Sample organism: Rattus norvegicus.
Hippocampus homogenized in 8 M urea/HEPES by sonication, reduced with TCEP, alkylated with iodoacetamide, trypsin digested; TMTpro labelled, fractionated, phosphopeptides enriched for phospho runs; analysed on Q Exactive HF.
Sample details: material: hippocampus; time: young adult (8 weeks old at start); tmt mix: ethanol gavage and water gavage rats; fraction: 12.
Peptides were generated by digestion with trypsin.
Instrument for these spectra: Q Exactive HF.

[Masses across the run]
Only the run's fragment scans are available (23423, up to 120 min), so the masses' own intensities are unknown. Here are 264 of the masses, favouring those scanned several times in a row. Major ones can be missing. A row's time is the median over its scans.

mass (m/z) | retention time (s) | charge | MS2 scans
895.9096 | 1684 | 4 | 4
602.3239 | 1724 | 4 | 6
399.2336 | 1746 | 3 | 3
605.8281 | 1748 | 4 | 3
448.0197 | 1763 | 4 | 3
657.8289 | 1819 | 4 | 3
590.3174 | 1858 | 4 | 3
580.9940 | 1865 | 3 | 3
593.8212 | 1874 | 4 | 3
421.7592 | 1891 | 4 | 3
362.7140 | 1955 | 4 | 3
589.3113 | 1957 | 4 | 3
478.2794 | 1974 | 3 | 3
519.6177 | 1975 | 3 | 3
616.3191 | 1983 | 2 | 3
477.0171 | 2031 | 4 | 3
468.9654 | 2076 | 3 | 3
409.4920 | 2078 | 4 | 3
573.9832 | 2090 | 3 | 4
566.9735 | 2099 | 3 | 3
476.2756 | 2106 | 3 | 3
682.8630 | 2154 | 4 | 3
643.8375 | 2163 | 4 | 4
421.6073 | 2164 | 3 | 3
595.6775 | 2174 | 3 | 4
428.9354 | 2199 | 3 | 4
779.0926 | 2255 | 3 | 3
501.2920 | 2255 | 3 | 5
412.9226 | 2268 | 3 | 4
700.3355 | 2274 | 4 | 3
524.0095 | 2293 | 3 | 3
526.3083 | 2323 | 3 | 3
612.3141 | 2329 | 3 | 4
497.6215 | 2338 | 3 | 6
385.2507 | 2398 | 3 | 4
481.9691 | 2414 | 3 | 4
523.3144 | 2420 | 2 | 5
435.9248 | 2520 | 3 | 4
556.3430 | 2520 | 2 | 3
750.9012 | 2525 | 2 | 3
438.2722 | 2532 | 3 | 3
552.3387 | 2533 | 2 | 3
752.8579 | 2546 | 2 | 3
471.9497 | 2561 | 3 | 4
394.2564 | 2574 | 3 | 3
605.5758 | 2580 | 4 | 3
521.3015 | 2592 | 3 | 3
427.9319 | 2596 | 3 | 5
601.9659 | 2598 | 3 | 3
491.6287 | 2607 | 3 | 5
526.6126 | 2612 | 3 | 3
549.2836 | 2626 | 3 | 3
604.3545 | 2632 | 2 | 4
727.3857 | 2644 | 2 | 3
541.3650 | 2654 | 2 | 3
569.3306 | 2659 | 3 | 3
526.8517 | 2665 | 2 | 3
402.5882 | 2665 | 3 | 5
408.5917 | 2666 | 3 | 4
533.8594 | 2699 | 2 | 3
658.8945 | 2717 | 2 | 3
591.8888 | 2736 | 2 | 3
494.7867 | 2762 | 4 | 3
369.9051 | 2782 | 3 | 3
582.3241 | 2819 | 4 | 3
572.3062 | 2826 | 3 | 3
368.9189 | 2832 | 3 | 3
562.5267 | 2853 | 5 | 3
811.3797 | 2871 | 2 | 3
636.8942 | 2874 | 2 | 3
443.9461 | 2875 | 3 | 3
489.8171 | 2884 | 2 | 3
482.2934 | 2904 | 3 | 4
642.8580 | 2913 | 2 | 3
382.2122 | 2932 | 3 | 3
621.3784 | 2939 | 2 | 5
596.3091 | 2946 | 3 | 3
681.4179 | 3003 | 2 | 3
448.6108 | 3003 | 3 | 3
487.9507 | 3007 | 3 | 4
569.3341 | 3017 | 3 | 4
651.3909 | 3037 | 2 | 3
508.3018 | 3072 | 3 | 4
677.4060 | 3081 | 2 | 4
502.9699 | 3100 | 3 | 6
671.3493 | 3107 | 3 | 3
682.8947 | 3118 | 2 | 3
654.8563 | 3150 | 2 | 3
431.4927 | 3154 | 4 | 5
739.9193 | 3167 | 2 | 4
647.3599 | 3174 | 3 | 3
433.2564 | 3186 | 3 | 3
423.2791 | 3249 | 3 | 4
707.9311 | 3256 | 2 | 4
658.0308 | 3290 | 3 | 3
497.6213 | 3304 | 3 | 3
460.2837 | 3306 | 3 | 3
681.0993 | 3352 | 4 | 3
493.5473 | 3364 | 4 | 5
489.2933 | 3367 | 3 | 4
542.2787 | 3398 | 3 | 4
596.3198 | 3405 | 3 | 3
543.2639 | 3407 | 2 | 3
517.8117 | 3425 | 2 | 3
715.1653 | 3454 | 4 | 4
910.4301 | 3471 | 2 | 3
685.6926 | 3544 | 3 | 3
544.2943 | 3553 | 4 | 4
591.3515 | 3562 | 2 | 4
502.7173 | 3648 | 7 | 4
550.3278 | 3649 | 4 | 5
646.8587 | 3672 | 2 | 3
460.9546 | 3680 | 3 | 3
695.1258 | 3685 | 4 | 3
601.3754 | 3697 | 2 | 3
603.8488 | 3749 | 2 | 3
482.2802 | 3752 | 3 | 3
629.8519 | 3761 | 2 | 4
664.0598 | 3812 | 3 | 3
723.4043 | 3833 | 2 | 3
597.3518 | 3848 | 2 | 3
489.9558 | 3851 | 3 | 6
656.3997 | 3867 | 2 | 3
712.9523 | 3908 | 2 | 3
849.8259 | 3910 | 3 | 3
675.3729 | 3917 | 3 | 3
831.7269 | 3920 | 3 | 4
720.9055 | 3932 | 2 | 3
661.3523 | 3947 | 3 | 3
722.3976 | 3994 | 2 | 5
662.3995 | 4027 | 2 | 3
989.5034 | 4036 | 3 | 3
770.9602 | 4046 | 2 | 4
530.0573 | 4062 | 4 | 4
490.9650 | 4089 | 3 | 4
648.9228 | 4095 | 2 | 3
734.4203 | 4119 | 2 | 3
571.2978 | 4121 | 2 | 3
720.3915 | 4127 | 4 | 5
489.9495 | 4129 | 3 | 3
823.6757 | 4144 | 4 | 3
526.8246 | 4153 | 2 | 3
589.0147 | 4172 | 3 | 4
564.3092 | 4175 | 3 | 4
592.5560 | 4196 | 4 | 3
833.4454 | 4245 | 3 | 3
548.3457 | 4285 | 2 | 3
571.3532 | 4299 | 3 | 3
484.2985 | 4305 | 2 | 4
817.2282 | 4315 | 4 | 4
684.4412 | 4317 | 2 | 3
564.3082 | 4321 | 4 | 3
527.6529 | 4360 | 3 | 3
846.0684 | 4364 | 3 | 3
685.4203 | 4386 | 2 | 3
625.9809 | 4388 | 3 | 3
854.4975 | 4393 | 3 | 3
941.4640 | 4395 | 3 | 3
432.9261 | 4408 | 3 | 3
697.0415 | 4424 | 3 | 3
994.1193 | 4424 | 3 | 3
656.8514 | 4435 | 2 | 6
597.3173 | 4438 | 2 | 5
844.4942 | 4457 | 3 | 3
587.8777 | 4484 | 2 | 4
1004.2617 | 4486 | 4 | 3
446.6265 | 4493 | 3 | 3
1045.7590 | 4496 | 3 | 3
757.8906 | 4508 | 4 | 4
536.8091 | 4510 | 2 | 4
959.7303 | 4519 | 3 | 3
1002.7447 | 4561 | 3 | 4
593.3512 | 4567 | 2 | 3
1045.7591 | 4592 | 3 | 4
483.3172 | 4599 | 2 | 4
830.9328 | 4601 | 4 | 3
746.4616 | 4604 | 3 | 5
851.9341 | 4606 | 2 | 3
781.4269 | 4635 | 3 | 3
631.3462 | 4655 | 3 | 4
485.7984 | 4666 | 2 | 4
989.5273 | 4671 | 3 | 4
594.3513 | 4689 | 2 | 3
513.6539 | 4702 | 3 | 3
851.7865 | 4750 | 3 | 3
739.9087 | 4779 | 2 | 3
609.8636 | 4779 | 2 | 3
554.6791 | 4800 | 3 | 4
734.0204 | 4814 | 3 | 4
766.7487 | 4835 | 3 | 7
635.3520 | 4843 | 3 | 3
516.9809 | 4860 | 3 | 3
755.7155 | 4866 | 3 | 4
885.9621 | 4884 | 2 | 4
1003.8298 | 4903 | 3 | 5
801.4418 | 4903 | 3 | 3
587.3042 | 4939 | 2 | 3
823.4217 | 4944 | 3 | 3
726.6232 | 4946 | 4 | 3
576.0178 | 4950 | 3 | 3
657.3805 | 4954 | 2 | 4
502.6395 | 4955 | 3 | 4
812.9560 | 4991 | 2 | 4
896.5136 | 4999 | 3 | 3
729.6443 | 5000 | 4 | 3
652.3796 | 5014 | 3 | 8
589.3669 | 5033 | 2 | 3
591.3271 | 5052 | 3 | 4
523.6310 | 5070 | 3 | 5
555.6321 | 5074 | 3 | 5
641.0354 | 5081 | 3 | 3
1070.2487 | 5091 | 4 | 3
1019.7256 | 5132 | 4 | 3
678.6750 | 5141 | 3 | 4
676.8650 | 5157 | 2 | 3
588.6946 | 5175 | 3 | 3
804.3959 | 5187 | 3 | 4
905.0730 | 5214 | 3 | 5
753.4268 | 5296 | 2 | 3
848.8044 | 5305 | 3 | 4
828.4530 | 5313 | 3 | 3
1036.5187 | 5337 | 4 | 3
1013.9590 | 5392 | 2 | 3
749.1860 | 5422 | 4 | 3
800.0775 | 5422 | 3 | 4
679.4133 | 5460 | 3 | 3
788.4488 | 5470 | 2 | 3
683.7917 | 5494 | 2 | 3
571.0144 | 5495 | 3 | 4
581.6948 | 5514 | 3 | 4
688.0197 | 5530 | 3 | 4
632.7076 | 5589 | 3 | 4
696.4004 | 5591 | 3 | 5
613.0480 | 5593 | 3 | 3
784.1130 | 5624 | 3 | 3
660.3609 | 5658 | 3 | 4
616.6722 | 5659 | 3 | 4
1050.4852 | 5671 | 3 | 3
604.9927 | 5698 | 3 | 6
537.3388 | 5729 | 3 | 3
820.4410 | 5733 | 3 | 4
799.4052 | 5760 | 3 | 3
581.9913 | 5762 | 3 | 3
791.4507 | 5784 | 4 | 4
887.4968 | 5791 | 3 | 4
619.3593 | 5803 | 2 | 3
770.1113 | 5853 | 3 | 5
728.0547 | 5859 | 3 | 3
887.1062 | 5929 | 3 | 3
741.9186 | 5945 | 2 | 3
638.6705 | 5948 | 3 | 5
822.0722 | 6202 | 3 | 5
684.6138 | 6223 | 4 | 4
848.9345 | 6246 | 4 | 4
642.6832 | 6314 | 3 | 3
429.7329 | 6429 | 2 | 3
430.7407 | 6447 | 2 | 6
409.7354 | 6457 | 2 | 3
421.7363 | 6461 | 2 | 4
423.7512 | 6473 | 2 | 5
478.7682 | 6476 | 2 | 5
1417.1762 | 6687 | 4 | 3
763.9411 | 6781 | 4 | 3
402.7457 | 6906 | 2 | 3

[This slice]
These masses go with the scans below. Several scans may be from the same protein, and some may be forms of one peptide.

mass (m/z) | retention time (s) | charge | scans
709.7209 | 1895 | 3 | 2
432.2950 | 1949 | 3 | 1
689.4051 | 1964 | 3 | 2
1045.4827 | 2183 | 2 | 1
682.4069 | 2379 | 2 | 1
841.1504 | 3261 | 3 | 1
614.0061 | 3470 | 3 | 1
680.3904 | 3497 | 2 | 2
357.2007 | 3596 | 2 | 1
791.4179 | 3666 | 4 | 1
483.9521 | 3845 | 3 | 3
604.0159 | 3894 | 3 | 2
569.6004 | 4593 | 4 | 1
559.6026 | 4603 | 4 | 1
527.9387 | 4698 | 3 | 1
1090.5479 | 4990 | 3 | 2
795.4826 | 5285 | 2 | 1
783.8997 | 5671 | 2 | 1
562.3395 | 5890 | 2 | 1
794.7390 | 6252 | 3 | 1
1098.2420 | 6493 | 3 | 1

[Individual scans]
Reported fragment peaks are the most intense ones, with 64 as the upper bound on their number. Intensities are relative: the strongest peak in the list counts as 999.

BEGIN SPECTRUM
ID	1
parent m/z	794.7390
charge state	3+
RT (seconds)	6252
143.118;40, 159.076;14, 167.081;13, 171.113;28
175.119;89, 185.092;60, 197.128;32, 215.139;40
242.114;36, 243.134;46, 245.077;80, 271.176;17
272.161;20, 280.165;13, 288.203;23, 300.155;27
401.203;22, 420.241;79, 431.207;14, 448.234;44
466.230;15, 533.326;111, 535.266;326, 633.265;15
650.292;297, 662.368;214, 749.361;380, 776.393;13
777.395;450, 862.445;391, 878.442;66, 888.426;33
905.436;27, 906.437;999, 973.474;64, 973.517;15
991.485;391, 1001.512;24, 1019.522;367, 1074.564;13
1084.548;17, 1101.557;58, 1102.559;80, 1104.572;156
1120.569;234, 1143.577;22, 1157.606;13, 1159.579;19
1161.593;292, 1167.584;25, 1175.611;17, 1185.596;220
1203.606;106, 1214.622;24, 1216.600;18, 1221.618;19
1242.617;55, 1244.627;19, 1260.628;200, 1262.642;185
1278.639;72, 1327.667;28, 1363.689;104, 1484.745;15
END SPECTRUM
Proposed peptide: (tmtpro)-DIEDELTTGLELVDSC(cam)IR - 99%
Assignments: 143.118 GL-CO internal; 159.076 TG internal; 171.113 GL internal; 175.119 y1; 197.128 LT-H2O internal; 215.139 LT internal; 243.134 IE internal; 245.077 ED internal; 271.176 y2-NH3; 272.161 TGL internal; 288.203 y2; 300.155 GLE internal; 401.203 TGLE internal; 420.241 b1; 431.207 y3-NH3; 448.234 y3; 533.326 b2; 535.266 y4; 633.265 y5-NH3; 650.292 y5; 662.368 b3; 749.361 y6; 777.395 b4; 862.445 y7; 878.442 a5; 888.426 b5-H2O; 906.437 b5; 973.474 y8-H2O; 991.485 y8; 1001.512 b6-H2O; 1019.522 b6; 1102.559 b7-H2O; 1104.572 y9; 1120.569 b7; 1143.577 y10-H2O; 1161.593 y10; 1203.606 b8-H2O; 1221.618 b8; 1244.627 y11-H2O; 1260.628 b9-H2O; 1262.642 y11; 1278.639 b9; 1363.689 y12

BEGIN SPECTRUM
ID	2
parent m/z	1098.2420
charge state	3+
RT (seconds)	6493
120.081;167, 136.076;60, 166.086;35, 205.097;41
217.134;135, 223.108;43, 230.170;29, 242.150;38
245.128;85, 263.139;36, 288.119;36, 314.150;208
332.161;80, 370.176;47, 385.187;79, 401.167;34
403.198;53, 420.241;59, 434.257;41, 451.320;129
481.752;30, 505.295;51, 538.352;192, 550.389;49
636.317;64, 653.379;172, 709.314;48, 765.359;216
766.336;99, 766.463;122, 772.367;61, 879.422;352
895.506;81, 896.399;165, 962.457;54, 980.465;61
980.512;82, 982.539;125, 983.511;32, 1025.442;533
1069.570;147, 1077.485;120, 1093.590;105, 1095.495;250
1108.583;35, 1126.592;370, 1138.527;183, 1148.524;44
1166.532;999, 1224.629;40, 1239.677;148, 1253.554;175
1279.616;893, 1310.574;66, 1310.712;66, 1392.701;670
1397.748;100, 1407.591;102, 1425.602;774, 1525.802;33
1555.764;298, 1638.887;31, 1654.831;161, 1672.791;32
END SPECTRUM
Proposed peptide: (tmtpro)-EC(cam)DGLTDALLYVIQSALGSSEIDSK(tmtpro) - 99%
Assignments: 136.076 imm. Y; 242.150 IQ internal; 263.139 YV internal; 288.119 TDA internal; 434.257 b1; 451.320 y1; 538.352 y2; 653.379 y3; 709.314 b3; 766.336 b4; 766.463 y4; 879.422 b5; 895.506 y5; 962.457 b6-H2O; 980.465 b6; 982.539 y6; 1069.570 y7; 1077.485 b7-H2O; 1095.495 b7; 1108.583 y8-H2O; 1126.592 y8; 1148.524 b8-H2O; 1166.532 b8; 1239.677 y9; 1279.616 b9; 1310.712 y10; 1392.701 b10; 1397.748 y11; 1525.802 y12; 1555.764 b11; 1638.887 y13; 1654.831 b12

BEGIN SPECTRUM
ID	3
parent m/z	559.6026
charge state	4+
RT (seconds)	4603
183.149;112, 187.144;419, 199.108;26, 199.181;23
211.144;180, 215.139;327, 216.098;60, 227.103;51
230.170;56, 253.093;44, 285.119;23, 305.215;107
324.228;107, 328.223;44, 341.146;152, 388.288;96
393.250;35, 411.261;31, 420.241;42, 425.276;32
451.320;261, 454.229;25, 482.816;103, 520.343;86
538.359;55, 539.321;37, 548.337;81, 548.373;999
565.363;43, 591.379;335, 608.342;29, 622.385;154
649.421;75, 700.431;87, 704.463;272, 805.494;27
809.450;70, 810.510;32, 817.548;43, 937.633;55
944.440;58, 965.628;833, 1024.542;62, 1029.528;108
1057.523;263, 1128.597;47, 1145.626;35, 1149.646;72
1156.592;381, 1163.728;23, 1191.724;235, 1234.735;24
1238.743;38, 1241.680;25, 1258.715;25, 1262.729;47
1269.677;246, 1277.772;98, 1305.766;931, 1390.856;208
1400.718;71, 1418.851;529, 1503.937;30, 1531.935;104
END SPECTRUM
Proposed peptide: (tmtpro)-DLK(tmtpro)PENLLLAS(-h2o)K(tmtpro) - 85%
Assignments: 305.215 cleaved tag; 341.146 PEN internal; 420.241 b1; 451.320 y1; 454.229 PENL internal; 520.343 y2; 591.379 y3; 704.463 y4; 817.548 y5; 937.633 a3; 965.628 b3; 1163.728 a5; 1191.724 b5; 1277.772 a6; 1305.766 b6; 1390.856 a7; 1418.851 b7; 1503.937 a8; 1531.935 b8

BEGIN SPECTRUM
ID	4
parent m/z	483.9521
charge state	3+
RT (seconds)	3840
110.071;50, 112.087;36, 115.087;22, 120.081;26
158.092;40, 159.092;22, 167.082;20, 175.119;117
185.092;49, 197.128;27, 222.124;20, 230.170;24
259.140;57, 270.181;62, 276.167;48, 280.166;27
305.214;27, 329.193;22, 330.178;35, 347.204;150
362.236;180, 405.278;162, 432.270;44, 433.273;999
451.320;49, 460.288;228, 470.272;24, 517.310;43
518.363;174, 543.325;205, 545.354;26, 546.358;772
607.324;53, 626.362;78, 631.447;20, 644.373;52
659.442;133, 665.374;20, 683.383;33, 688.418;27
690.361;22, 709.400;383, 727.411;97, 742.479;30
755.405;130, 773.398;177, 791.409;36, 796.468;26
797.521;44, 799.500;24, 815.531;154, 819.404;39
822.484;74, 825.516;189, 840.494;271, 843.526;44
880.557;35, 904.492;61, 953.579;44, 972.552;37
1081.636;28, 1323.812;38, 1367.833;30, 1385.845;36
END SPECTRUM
Proposed peptide: (tmtpro)-GAILTT(-h2o)M(ox)LATR - 60%; else (tmtpro)-GAILT(-h2o)TM(ox)LATR - 30%
Assignments for the leading candidate: 112.087 imm. R-NH3; 158.092 y1-NH3; 167.082 TT(-h2o)-H2O internal; 175.119 y1; 185.092 TT(-h2o) internal; 259.140 y2-NH3; 276.167 y2; 305.214 cleaved tag; 329.193 y3-H2O; 330.178 y3-NH3; 347.204 y3; 362.236 b1; 405.278 a2; 433.273 b2; 460.288 y4; 518.363 a3; 543.325 y5-CH4SO; 546.358 b3; 607.324 y5; 626.362 y6-CH4SO; 631.447 a4; 659.442 b4; 690.361 y6; 727.411 y7-CH4SO; 742.479 b5-H2O; 773.398 y7-H2O; 791.409 y7; 815.531 a6; 825.516 b6-H2O; 840.494 y8-CH4SO; 843.526 b6; 904.492 y8; 953.579 y9-CH4SO; 972.552 b7-H2O

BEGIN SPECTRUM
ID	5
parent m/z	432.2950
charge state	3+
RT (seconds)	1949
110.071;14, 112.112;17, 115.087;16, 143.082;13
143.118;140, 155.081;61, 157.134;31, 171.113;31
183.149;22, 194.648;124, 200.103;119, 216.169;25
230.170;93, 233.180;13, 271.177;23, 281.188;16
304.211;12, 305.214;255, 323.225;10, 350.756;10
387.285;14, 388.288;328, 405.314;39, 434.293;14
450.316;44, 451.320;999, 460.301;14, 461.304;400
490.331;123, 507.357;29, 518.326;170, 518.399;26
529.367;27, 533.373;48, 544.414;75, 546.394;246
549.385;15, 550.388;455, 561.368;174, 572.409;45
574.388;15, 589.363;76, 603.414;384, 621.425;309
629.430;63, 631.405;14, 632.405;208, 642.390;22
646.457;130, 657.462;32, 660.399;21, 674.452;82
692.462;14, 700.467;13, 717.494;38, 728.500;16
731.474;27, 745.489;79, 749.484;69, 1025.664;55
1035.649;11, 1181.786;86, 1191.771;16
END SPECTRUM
Proposed peptide: LK(tmtpro)GAAVK(tmtpro) - 99%
Assignments: 115.087 AA-CO internal; 143.082 AA internal; 143.118 AV-CO internal; 171.113 AV internal; 200.103 GAA internal; 305.214 cleaved tag; 434.293 y1-NH3; 451.320 y1; 490.331 K(tmtpro)G internal; 518.399 a2; 529.367 b2-NH3; 546.394 b2; 550.388 y2; 561.368 K(tmtpro)GA internal; 603.414 b3; 621.425 y3; 632.405 K(tmtpro)GAA internal; 646.457 a4; 674.452 b4; 692.462 y4; 717.494 a5; 745.489 b5; 749.484 y5; 1181.786 y6

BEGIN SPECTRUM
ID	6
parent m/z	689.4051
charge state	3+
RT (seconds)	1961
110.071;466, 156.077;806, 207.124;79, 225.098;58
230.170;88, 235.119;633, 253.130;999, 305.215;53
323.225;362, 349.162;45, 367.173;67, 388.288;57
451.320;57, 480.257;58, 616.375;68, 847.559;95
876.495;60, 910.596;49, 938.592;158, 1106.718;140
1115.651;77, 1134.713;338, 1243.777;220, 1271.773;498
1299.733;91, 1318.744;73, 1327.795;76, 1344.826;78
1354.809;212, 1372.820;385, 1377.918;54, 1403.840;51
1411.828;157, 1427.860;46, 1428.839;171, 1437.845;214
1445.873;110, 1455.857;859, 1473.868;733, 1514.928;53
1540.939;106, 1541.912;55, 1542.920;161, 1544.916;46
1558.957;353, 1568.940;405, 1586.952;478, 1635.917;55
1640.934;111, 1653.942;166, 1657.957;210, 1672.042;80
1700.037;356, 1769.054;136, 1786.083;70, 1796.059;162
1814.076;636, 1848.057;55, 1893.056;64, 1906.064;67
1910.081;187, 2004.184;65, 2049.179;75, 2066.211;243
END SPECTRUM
Proposed peptide: (tmtpro)-NSK(tmtpro)PVHTTILNPH - 99%
Assignments: 110.071 imm. H; 156.077 y1; 235.119 y2-H2O; 253.130 y2; 305.215 cleaved tag; 349.162 y3-H2O; 367.173 y3; 480.257 y4; 910.596 a3; 938.592 b3; 1106.718 a5; 1134.713 b5; 1243.777 a6; 1271.773 b6; 1344.826 a7; 1354.809 b7-H2O; 1372.820 b7; 1445.873 a8; 1455.857 b8-H2O; 1473.868 b8; 1542.920 y11-H2O; 1558.957 a9; 1568.940 b9-H2O; 1586.952 b9; 1672.042 a10; 1700.037 b10; 1786.083 a11; 1796.059 b11-H2O; 1814.076 b11; 2066.211 parent

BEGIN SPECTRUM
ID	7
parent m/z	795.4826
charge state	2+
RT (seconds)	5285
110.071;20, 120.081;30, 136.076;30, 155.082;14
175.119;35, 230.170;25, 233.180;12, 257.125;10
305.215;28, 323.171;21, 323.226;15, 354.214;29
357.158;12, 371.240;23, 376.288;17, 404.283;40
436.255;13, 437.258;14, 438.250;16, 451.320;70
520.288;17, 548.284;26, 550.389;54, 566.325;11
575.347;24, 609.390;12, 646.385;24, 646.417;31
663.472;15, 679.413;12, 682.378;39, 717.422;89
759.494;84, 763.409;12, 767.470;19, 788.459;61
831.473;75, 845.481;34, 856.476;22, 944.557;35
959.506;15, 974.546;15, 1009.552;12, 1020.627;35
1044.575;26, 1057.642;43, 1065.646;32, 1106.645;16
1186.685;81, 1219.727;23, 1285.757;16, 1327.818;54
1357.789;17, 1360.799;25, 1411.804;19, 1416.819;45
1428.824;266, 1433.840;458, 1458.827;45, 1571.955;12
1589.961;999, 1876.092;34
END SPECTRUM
Proposed peptide: (tmtpro)-VEILPSYIPVR - 99%
Assignments: 136.076 imm. Y; 175.119 y1; 305.215 cleaved tag; 354.214 y3-NH3; 371.240 y3; 376.288 a1; 404.283 b1; 759.494 b4; 831.473 y7; 944.557 y8; 1057.642 y9; 1106.645 b7; 1186.685 y10; 1219.727 b8; 1589.961 parent
Further peaks fit a co-eluting peptide: (tmtpro)-GAAAAAAGQAGTVPPGAPGAPPLPGMAIVK(tmtpro)/4 at m/z 794.45, with 451.320 y1; 550.389 y2; 575.347 b4; 646.385 b5; 663.472 y3; 717.422 b6; 788.459 b7; 845.481 b8; 1044.575 b10

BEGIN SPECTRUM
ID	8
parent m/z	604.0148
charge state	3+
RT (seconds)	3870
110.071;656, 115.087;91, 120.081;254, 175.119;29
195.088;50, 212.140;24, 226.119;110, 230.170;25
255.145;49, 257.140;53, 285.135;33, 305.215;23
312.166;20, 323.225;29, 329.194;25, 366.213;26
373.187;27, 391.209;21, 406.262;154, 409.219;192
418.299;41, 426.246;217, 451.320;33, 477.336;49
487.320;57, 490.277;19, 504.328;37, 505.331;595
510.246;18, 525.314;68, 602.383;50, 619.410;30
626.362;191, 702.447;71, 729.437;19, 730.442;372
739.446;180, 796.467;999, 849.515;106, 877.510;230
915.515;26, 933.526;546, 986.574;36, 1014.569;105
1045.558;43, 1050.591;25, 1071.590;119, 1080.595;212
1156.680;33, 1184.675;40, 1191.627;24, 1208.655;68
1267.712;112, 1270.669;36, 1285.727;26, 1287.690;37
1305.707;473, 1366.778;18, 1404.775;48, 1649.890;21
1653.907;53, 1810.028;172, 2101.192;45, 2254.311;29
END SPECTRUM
Proposed peptide: (tmtpro)-TVPQFHGLTVPGPR - 99%
Assignments: 110.071 imm. H; 120.081 imm. F; 175.119 y1; 195.088 HG internal; 226.119 PQ internal; 255.145 y2-NH3; 257.140 FH-CO internal; 285.135 FH internal; 305.215 cleaved tag; 312.166 y3-NH3; 329.194 y3; 373.187 PQF internal; 406.262 b1; 409.219 y4-NH3; 426.246 y4; 477.336 a2; 487.320 b2-H2O; 505.331 b2; 510.246 PQFH internal; 525.314 y5; 602.383 b3; 626.362 y6; 702.447 a4; 730.442 b4; 739.446 y7; 796.467 y8; 849.515 a5; 877.510 b5; 915.515 y9-H2O; 933.526 y9; 986.574 a6; 1014.569 b6; 1071.590 b7; 1080.595 y10; 1156.680 a8; 1184.675 b8; 1191.627 y11-NH3; 1208.655 y11; 1267.712 b9-H2O; 1285.727 b9; 1287.690 y12-H2O; 1305.707 y12; 1366.778 b10-H2O; 1404.775 y13; 1810.028 parent

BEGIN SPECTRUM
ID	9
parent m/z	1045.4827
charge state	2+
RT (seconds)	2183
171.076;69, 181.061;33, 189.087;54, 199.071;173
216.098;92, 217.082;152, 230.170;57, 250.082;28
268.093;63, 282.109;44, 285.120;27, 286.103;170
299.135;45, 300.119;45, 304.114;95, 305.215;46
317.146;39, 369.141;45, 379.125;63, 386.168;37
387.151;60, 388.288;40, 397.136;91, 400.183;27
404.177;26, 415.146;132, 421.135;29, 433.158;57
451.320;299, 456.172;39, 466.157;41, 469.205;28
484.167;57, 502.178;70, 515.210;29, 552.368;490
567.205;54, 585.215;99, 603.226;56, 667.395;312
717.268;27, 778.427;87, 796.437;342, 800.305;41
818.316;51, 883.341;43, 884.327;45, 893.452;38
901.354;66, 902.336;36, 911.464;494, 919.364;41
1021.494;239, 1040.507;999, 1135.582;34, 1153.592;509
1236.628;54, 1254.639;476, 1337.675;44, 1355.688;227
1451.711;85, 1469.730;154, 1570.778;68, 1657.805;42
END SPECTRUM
Proposed peptide: ESSESTNTTIEDEDTK(tmtpro) - 99%
Assignments: 189.087 a2; 199.071 b2-H2O; 216.098 TN internal; 217.082 b2; 286.103 b3-H2O; 299.135 TNT-H2O internal; 304.114 b3; 305.215 cleaved tag; 317.146 TNT internal; 404.177 STNT internal; 415.146 b4-H2O; 433.158 b4; 451.320 y1; 502.178 b5-H2O; 552.368 y2; 603.226 b6-H2O; 667.395 y3; 717.268 b7-H2O; 778.427 y4-H2O; 796.437 y4; 818.316 b8-H2O; 893.452 y5-H2O; 911.464 y5; 919.364 b9-H2O; 1040.507 y6; 1135.582 y7-H2O; 1153.592 y7; 1236.628 y8-H2O; 1254.639 y8; 1337.675 y9-H2O; 1355.688 y9; 1451.711 y10-H2O; 1469.730 y10; 1570.778 y11; 1657.805 y12

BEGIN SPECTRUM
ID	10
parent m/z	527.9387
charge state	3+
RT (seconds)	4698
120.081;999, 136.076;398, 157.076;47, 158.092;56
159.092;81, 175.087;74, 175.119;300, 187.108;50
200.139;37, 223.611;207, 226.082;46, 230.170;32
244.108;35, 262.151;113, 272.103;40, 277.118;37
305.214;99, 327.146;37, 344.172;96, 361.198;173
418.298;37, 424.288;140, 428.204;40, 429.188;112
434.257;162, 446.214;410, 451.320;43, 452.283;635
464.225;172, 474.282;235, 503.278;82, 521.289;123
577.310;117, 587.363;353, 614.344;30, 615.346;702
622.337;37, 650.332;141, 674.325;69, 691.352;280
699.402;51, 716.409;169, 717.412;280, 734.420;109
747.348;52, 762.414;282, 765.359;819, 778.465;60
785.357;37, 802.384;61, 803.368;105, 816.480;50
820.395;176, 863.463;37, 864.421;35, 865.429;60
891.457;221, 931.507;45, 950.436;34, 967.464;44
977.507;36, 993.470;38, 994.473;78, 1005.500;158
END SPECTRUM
Proposed peptide: (tmtpro)-FYFENLW(ox)SR - 90%
Assignments: 120.081 imm. F; 136.076 imm. Y; 158.092 y1-NH3; 159.092 imm. W; 175.119 y1; 223.611 y3-H2O++; 262.151 y2; 277.118 FE internal; 305.214 cleaved tag; 424.288 a1; 446.214 y3-H2O; 452.283 b1; 464.225 y3; 577.310 y4; 615.346 b2; 674.325 y5-NH3; 691.352 y5; 734.420 a3; 762.414 b3; 802.384 y6-H2O; 803.368 y6-NH3; 820.395 y6; 863.463 a4; 891.457 b4; 950.436 y7-NH3; 967.464 y7; 977.507 a5; 1005.500 b5

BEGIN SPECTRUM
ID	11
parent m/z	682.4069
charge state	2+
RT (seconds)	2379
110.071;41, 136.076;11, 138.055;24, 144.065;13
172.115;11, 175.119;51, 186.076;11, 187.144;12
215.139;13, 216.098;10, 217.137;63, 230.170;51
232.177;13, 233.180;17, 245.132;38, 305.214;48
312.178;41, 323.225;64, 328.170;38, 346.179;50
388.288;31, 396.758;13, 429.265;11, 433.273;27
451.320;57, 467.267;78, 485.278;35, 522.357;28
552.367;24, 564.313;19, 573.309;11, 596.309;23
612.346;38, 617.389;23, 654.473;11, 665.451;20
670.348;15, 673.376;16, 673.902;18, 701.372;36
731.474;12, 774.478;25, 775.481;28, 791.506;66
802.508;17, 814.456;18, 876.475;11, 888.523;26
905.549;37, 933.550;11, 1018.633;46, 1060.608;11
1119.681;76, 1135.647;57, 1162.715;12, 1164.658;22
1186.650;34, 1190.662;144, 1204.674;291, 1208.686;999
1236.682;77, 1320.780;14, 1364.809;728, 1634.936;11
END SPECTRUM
Proposed peptide: MLTINPSK(tmtpro)R - 90%
Assignments: 175.119 y1; 217.137 a2; 245.132 b2; 305.214 cleaved tag; 328.170 b3-H2O; 346.179 b3; 573.309 b5; 774.478 y4-NH3; 791.506 y4; 888.523 y5-NH3; 905.549 y5; 1018.633 y6; 1119.681 y7

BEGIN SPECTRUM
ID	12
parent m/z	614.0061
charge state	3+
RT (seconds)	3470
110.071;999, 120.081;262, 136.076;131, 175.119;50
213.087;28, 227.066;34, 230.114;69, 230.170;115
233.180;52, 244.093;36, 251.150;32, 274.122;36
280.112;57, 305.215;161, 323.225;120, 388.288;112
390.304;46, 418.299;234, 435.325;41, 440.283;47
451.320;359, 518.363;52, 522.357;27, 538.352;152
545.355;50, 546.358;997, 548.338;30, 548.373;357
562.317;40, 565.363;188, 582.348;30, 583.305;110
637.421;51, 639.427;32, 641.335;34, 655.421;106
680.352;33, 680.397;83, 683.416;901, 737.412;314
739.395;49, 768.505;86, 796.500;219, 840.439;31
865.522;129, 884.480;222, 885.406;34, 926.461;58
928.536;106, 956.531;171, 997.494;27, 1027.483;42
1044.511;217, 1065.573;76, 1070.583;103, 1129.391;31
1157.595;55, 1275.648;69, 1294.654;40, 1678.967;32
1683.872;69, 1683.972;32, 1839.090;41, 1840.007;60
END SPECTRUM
Proposed peptide: (tmtpro)-LQHLC(cam)FGDNK(tmtpro) - 99%
Assignments: 110.071 imm. H; 120.081 imm. F; 251.150 HL internal; 274.122 LC(cam) internal; 305.215 cleaved tag; 390.304 a1; 418.299 b1; 451.320 y1; 518.363 a2; 546.358 b2; 548.338 y2-NH3; 565.363 y2; 655.421 a3; 680.397 y3; 683.416 b3; 737.412 y4; 768.505 a4; 796.500 b4; 884.480 y5; 928.536 a5; 956.531 b5; 1027.483 y6-NH3; 1044.511 y6; 1157.595 y7; 1275.648 b8; 1294.654 y8; 1840.007 parent

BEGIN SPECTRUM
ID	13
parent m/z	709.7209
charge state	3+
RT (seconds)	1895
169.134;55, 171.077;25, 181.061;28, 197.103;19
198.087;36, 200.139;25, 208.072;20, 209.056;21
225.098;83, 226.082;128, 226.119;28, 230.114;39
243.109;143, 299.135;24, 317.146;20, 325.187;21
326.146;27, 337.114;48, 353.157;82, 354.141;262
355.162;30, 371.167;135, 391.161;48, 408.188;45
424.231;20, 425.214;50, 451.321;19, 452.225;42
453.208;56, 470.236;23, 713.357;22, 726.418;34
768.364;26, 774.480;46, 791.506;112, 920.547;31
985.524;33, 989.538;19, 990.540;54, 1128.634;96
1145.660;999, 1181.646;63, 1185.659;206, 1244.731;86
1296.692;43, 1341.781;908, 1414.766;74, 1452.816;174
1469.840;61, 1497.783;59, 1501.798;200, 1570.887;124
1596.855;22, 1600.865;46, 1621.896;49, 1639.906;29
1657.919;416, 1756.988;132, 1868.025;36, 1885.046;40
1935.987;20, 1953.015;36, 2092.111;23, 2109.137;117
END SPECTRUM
Proposed peptide: QNQVSTQPVPQEPSRK(tmtpro) - 99%
Assignments: 225.098 b2-H2O; 226.082 b2-NH3; 226.119 QP internal; 230.114 TQ internal; 243.109 b2; 299.135 STQ-H2O internal; 317.146 STQ internal; 325.187 QPV internal; 353.157 b3-H2O; 354.141 b3-NH3; 355.162 PQE internal; 371.167 b3; 451.321 y1; 452.225 b4-H2O; 453.208 b4-NH3; 470.236 b4; 726.418 y10-H2O++; 768.364 b7-H2O; 774.480 y4-NH3; 791.506 y4; 920.547 y5; 1128.634 y7-NH3; 1145.660 y7; 1244.731 y8; 1341.781 y9; 1452.816 y10-NH3; 1469.840 y10; 1570.887 y11; 1639.906 y12-H2O; 1657.919 y12; 1756.988 y13; 1868.025 y14-NH3; 1885.046 y14

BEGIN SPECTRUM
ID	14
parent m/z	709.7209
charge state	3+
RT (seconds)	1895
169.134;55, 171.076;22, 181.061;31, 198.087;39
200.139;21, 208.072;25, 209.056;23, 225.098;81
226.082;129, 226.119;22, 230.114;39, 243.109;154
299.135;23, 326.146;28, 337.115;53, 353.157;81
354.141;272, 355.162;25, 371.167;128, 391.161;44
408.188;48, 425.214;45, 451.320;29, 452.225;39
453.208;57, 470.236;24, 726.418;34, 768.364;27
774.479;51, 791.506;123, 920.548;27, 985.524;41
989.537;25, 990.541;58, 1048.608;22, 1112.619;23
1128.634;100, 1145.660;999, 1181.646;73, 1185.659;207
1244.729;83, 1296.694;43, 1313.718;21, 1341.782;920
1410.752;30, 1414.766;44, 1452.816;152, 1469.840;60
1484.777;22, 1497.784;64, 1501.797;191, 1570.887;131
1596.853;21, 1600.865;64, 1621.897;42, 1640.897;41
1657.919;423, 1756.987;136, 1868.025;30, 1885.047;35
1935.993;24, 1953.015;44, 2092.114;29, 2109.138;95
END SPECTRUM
The same precursor as scan 13 and at about the same time. Recurring here: that scan's y7, y8, y9, y10, y11, y12, y13 and y14.
Proposed peptide: QNQVSTQPVPQEPSRK(tmtpro) - 99%
Assignments: 225.098 b2-H2O; 226.082 b2-NH3; 226.119 QP internal; 230.114 TQ internal; 243.109 b2; 353.157 b3-H2O; 354.141 b3-NH3; 355.162 PQE internal; 371.167 b3; 451.320 y1; 452.225 b4-H2O; 453.208 b4-NH3; 470.236 b4; 726.418 y10-H2O++; 768.364 b7-H2O; 774.479 y4-NH3; 791.506 y4; 920.548 y5; 1048.608 y6; 1128.634 y7-NH3; 1145.660 y7; 1244.729 y8; 1341.782 y9; 1452.816 y10-NH3; 1469.840 y10; 1570.887 y11; 1640.897 y12-NH3; 1657.919 y12; 1756.987 y13; 1868.025 y14-NH3; 1885.047 y14

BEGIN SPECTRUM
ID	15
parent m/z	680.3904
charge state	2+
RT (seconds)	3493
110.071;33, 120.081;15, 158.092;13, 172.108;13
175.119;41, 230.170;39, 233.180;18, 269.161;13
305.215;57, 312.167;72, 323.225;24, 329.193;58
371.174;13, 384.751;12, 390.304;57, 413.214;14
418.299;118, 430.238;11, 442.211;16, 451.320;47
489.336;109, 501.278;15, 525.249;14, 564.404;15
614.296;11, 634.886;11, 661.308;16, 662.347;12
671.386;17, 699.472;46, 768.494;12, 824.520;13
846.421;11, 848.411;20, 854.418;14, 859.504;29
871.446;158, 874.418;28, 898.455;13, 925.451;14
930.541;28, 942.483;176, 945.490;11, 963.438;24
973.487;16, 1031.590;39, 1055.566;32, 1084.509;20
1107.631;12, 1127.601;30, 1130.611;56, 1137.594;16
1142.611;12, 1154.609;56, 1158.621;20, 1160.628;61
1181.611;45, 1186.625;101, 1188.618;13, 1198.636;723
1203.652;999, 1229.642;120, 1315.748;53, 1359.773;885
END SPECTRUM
Proposed peptide: (tmtpro)-IAPLC(cam)ATPGR - 99%
Assignments: 158.092 y1-NH3; 175.119 y1; 305.215 cleaved tag; 312.167 y3-NH3; 329.193 y3; 371.174 PLC(cam) internal; 390.304 a1; 413.214 y4-NH3; 418.299 b1; 430.238 y4; 442.211 APLC(cam) internal; 489.336 b2; 501.278 y5; 661.308 y6; 671.386 parent-H2O++; 699.472 b4; 854.418 y8-NH3; 859.504 b5; 871.446 y8; 925.451 y9-NH3; 930.541 b6; 942.483 y9; 1031.590 b7; 1359.773 parent

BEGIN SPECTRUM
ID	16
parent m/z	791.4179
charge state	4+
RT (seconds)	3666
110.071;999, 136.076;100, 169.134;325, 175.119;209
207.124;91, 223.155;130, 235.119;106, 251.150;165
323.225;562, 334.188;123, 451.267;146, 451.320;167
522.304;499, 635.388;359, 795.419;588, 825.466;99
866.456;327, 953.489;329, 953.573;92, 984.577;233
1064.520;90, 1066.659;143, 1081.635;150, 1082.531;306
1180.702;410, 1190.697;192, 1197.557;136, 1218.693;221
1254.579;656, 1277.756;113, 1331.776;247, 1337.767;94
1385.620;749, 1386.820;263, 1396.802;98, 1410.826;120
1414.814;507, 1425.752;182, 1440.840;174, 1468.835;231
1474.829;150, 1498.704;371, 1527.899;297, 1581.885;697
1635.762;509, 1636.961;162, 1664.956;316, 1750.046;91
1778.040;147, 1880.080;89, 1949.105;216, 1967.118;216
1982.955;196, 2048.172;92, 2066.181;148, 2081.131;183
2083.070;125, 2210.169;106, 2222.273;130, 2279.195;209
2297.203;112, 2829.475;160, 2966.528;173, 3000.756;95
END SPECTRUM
Proposed peptide: (tmtpro)-PVHTTILNPHIHLMGDESAC(cam)IAYIR - 99%
Assignments: 110.071 imm. H; 136.076 imm. Y; 175.119 y1; 207.124 PH-CO internal; 223.155 HI-CO internal; 235.119 PH internal; 251.150 HI internal; 451.267 y3; 522.304 y4; 635.388 y5; 795.419 y6; 866.456 y7; 953.489 y8; 953.573 b6; 1064.520 y9-H2O; 1066.659 b7; 1082.531 y9; 1180.702 b8; 1197.557 y10; 1254.579 y11; 1277.756 b9; 1385.620 y12; 1386.820 a10; 1396.802 b10-H2O; 1414.814 b10; 1498.704 y13; 1527.899 b11; 1635.762 y14; 1636.961 a12; 1664.956 b12; 1750.046 a13; 1778.040 b13; 1982.955 y17; 2081.131 b16; 2210.169 b17; 2279.195 b18-H2O; 2297.203 b18

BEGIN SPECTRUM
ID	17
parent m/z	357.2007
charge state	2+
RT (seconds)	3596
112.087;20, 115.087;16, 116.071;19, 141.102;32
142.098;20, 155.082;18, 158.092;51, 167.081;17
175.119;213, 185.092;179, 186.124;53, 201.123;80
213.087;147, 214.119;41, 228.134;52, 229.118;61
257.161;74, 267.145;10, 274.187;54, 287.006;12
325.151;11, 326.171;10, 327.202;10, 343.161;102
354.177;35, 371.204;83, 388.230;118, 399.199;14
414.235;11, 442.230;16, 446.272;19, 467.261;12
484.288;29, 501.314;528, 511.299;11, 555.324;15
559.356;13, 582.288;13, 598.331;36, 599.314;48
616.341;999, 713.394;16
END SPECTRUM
Proposed peptide: PSGPTVR - 70%; else SPGPTVR - 5%
Assignments for the leading candidate: 112.087 imm. R-NH3; 155.082 GP internal; 158.092 y1-NH3; 167.081 b2-H2O; 175.119 y1; 185.092 b2; 201.123 TV internal; 214.119 a3; 228.134 y4-NH3++; 257.161 y2-NH3; 274.187 y2; 343.161 SGPT internal; 511.299 y5-H2O; 598.331 y6-H2O; 599.314 y6-NH3; 616.341 y6; 713.394 parent

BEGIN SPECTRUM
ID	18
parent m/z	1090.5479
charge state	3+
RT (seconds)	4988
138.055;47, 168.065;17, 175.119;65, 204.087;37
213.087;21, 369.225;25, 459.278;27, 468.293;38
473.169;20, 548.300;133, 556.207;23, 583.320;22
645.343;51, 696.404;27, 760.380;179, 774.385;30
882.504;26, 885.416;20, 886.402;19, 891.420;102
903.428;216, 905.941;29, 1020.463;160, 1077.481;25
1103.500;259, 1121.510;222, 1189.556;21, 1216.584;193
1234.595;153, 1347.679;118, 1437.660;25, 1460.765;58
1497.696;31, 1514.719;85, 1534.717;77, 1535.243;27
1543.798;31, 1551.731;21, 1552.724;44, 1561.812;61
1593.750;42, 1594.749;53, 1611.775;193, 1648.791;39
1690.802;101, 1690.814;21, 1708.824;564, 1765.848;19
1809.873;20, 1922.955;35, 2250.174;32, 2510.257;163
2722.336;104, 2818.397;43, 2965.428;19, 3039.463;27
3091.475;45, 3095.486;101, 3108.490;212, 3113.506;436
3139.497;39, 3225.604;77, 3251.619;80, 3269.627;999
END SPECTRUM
Proposed peptide: (tmtpro)-GGEPDMETLILTPPPGTAGLDEEGEAGRR - 99%
Assignments: 175.119 y1; 213.087 PD internal; 459.278 y4; 473.169 EPDM internal; 548.300 b3; 760.380 b5; 774.385 y7; 885.416 y8-H2O; 886.402 y8-NH3; 891.420 b6; 903.428 y8; 1020.463 b7; 1103.500 b8-H2O; 1121.510 b8; 1216.584 b9-H2O; 1234.595 b9; 1347.679 b10; 1460.765 b11; 1497.696 y15-NH3; 1514.719 y15; 1543.798 b12-H2O; 1561.812 b12; 1593.750 y16-H2O; 1594.749 y16-NH3; 1611.775 y16; 1690.814 y17-H2O; 1708.824 y17; 1809.873 y18; 1922.955 y19; 2250.174 y22; 2510.257 y24; 2722.336 y26; 3269.627 parent

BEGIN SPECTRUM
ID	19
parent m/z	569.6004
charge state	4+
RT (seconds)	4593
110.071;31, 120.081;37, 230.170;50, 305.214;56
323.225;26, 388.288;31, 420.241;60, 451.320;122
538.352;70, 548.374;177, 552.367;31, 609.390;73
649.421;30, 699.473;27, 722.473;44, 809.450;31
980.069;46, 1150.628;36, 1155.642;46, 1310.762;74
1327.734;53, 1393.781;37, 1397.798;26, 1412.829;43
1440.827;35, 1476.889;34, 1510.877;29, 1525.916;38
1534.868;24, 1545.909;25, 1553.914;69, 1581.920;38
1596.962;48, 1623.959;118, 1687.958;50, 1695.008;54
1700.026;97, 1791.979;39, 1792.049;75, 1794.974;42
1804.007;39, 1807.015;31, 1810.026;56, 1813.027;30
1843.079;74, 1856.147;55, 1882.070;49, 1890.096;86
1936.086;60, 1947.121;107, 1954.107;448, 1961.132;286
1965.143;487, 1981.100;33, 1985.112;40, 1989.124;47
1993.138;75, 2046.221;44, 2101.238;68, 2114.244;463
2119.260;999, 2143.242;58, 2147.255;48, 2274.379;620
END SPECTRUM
Proposed peptide: (tmtpro)-DLK(tmtpro)PENLLLASK(tmtpro), carrying a sodium ion in place of a proton (+21.982 Da) at an undetermined site - 40%
Assignments: 305.214 cleaved tag; 420.241 b1; 451.320 y1; 538.352 y2; 609.390 y3; 722.473 y4; 1310.762 y9; 1412.829 a7; 1440.827 b7; 1525.916 a8; 1553.914 b8; 1856.147 y11

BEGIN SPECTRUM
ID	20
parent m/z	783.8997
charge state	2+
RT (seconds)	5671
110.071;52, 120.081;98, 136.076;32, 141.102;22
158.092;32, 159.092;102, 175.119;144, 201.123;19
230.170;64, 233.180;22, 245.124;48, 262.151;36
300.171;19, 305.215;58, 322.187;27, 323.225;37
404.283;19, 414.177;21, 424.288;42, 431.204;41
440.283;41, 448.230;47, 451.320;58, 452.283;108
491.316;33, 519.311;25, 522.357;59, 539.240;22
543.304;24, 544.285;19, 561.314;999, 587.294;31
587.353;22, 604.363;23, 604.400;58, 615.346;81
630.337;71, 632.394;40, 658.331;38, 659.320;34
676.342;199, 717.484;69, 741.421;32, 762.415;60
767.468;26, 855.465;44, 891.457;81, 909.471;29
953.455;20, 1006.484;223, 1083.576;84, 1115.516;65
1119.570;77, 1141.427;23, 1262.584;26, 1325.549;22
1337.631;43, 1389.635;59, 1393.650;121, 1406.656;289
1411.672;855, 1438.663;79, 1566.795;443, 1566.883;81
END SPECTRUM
Compared with scan 10, the neutral mass is about 15.01 Da lighter. Shared peaks include that scan's b1, b2, b3, b4, y1 and y2. Moved by the same mass: scan 10's y5 to 676.342.
Proposed peptide: (tmtpro)-FYFEN(deam)LWSR - 99%
Assignments: 120.081 imm. F; 136.076 imm. Y; 158.092 y1-NH3; 159.092 imm. W; 175.119 y1; 245.124 y2-NH3; 262.151 y2; 300.171 LW internal; 305.215 cleaved tag; 424.288 a1; 431.204 y3-NH3; 448.230 y3; 452.283 b1; 543.304 y4-H2O; 544.285 y4-NH3; 561.314 y4; 587.353 a2; 615.346 b2; 658.331 y5-H2O; 659.320 y5-NH3; 676.342 y5; 762.415 b3; 891.457 b4; 1006.484 b5; 1115.516 y8; 1119.570 b6; 1566.795 parent

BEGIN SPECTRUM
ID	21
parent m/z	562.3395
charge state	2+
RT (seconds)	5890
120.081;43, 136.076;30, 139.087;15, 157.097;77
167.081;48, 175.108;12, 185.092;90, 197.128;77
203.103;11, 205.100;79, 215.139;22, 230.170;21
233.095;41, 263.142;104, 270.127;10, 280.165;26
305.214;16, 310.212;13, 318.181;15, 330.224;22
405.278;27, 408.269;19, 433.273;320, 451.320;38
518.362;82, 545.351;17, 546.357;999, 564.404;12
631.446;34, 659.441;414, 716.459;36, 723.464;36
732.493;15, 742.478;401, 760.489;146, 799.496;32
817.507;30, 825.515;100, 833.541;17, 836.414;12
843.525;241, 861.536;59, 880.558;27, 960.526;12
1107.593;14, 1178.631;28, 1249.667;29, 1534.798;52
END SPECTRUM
Proposed peptide: (tmtpro)-GAILTTML - 98%
Assignments: 175.108 TT-CO internal; 185.092 TT-H2O internal; 197.128 LT-H2O internal; 203.103 TT internal; 205.100 TM-CO internal; 215.139 LT internal; 233.095 TM internal; 263.142 y2; 305.214 cleaved tag; 405.278 a2; 433.273 b2; 518.362 a3; 546.357 b3; 631.446 a4; 659.441 b4; 732.493 a5; 742.478 b5-H2O; 760.489 b5; 833.541 a6; 843.525 b6-H2O; 861.536 b6

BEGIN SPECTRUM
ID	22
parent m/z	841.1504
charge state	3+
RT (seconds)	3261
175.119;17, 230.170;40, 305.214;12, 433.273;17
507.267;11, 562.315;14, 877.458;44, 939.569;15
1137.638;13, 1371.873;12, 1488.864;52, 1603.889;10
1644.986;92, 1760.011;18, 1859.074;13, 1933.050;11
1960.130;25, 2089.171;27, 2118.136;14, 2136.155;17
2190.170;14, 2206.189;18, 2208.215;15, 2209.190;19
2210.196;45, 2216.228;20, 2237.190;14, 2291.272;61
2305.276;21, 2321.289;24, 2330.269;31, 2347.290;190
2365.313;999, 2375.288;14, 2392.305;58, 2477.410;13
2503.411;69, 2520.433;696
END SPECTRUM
Proposed peptide: (tmtpro)-QETVDC(cam)LK(tmtpro)K(tmtpro)FNAR - 99%
Assignments: 175.119 y1; 305.214 cleaved tag; 433.273 b1; 507.267 y4; 562.315 b2; 877.458 b5; 939.569 y5; 1371.873 y6; 1644.986 y8; 1760.011 y9; 1859.074 y10; 1960.130 y11; 2089.171 y12

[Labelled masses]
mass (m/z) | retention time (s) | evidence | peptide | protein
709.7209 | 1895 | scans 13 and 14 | QNQVSTQPVPQEPSRK(tmtpro) | Ctnnd2
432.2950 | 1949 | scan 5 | LK(tmtpro)GAAVK(tmtpro) | Camk2a
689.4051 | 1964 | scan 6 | (tmtpro)-NSK(tmtpro)PVHTTILNPH | Camk2a
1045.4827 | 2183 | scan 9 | ESSESTNTTIEDEDTK(tmtpro) | Camk2a
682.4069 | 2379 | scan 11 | MLTINPSK(tmtpro)R | Camk2a
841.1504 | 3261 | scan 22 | (tmtpro)-QETVDC(cam)LK(tmtpro)K(tmtpro)FNAR | Camk2a (or a close relative)
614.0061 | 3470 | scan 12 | (tmtpro)-LQHLC(cam)FGDNK(tmtpro) | Ctnnd2
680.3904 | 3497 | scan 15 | (tmtpro)-IAPLC(cam)ATPGR | Ajm1
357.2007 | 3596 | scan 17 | PSGPTVR (uncertain) | -
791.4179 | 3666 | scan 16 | (tmtpro)-PVHTTILNPHIHLMGDESAC(cam)IAYIR | Camk2a
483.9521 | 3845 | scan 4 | (tmtpro)-GAILTT(-h2o)M(ox)LATR (site uncertain) | Camk2a (or a close relative)
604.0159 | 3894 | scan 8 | (tmtpro)-TVPQFHGLTVPGPR | Ajm1
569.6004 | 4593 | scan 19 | (tmtpro)-DLK(tmtpro)PENLLLASK(tmtpro) plus a sodium ion in place of a proton (+21.982 Da), site not determined (only a guess) | Camk2a (or a close relative), if the peptide is right
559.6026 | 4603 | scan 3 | (tmtpro)-DLK(tmtpro)PENLLLAS(-h2o)K(tmtpro) | Camk2a (or a close relative)
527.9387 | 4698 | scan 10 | (tmtpro)-FYFENLW(ox)SR | Camk2a
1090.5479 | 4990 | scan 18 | (tmtpro)-GGEPDMETLILTPPPGTAGLDEEGEAGRR | Ajm1
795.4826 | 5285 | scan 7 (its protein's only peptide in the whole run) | (tmtpro)-VEILPSYIPVR | Tubgcp4 (rests on one peptide)
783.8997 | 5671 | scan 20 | (tmtpro)-FYFEN(deam)LWSR | Camk2a
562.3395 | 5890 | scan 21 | (tmtpro)-GAILTTML | Camk2a (or a close relative)
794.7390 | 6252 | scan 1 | (tmtpro)-DIEDELTTGLELVDSC(cam)IR | Ctnnd2
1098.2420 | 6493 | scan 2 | (tmtpro)-EC(cam)DGLTDALLYVIQSALGSSEIDSK(tmtpro) | Ctnnd2

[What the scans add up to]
- Scans 1, 2, 12, 13 and 14: 4 peptides of Catenin delta 2 (Ctnnd2, F1M787). These scans cover residues 112-129, 571-580, 732-756 and 1159-1174 of its 1247 residues.
- Scans 3, 4, 5, 6, 9, 10, 11, 16, 20, 21 and 22: 10 peptides of Calcium/calmodulin-dependent protein kinase type II subunit alpha (Camk2a, P11275). These scans cover residues 135-153, 251-259, 284-296, 301-311, 329-344 and 397-433 of its 478 residues. 4 of the peptides could also come from a close relative. Scan 19 may belong here too.
- Scans 8, 15 and 18: 3 peptides of Apical junction component 1 homolog (Ajm1, D3ZTF0). These scans cover residues 161-170, 218-231 and 863-891 of its 974 residues.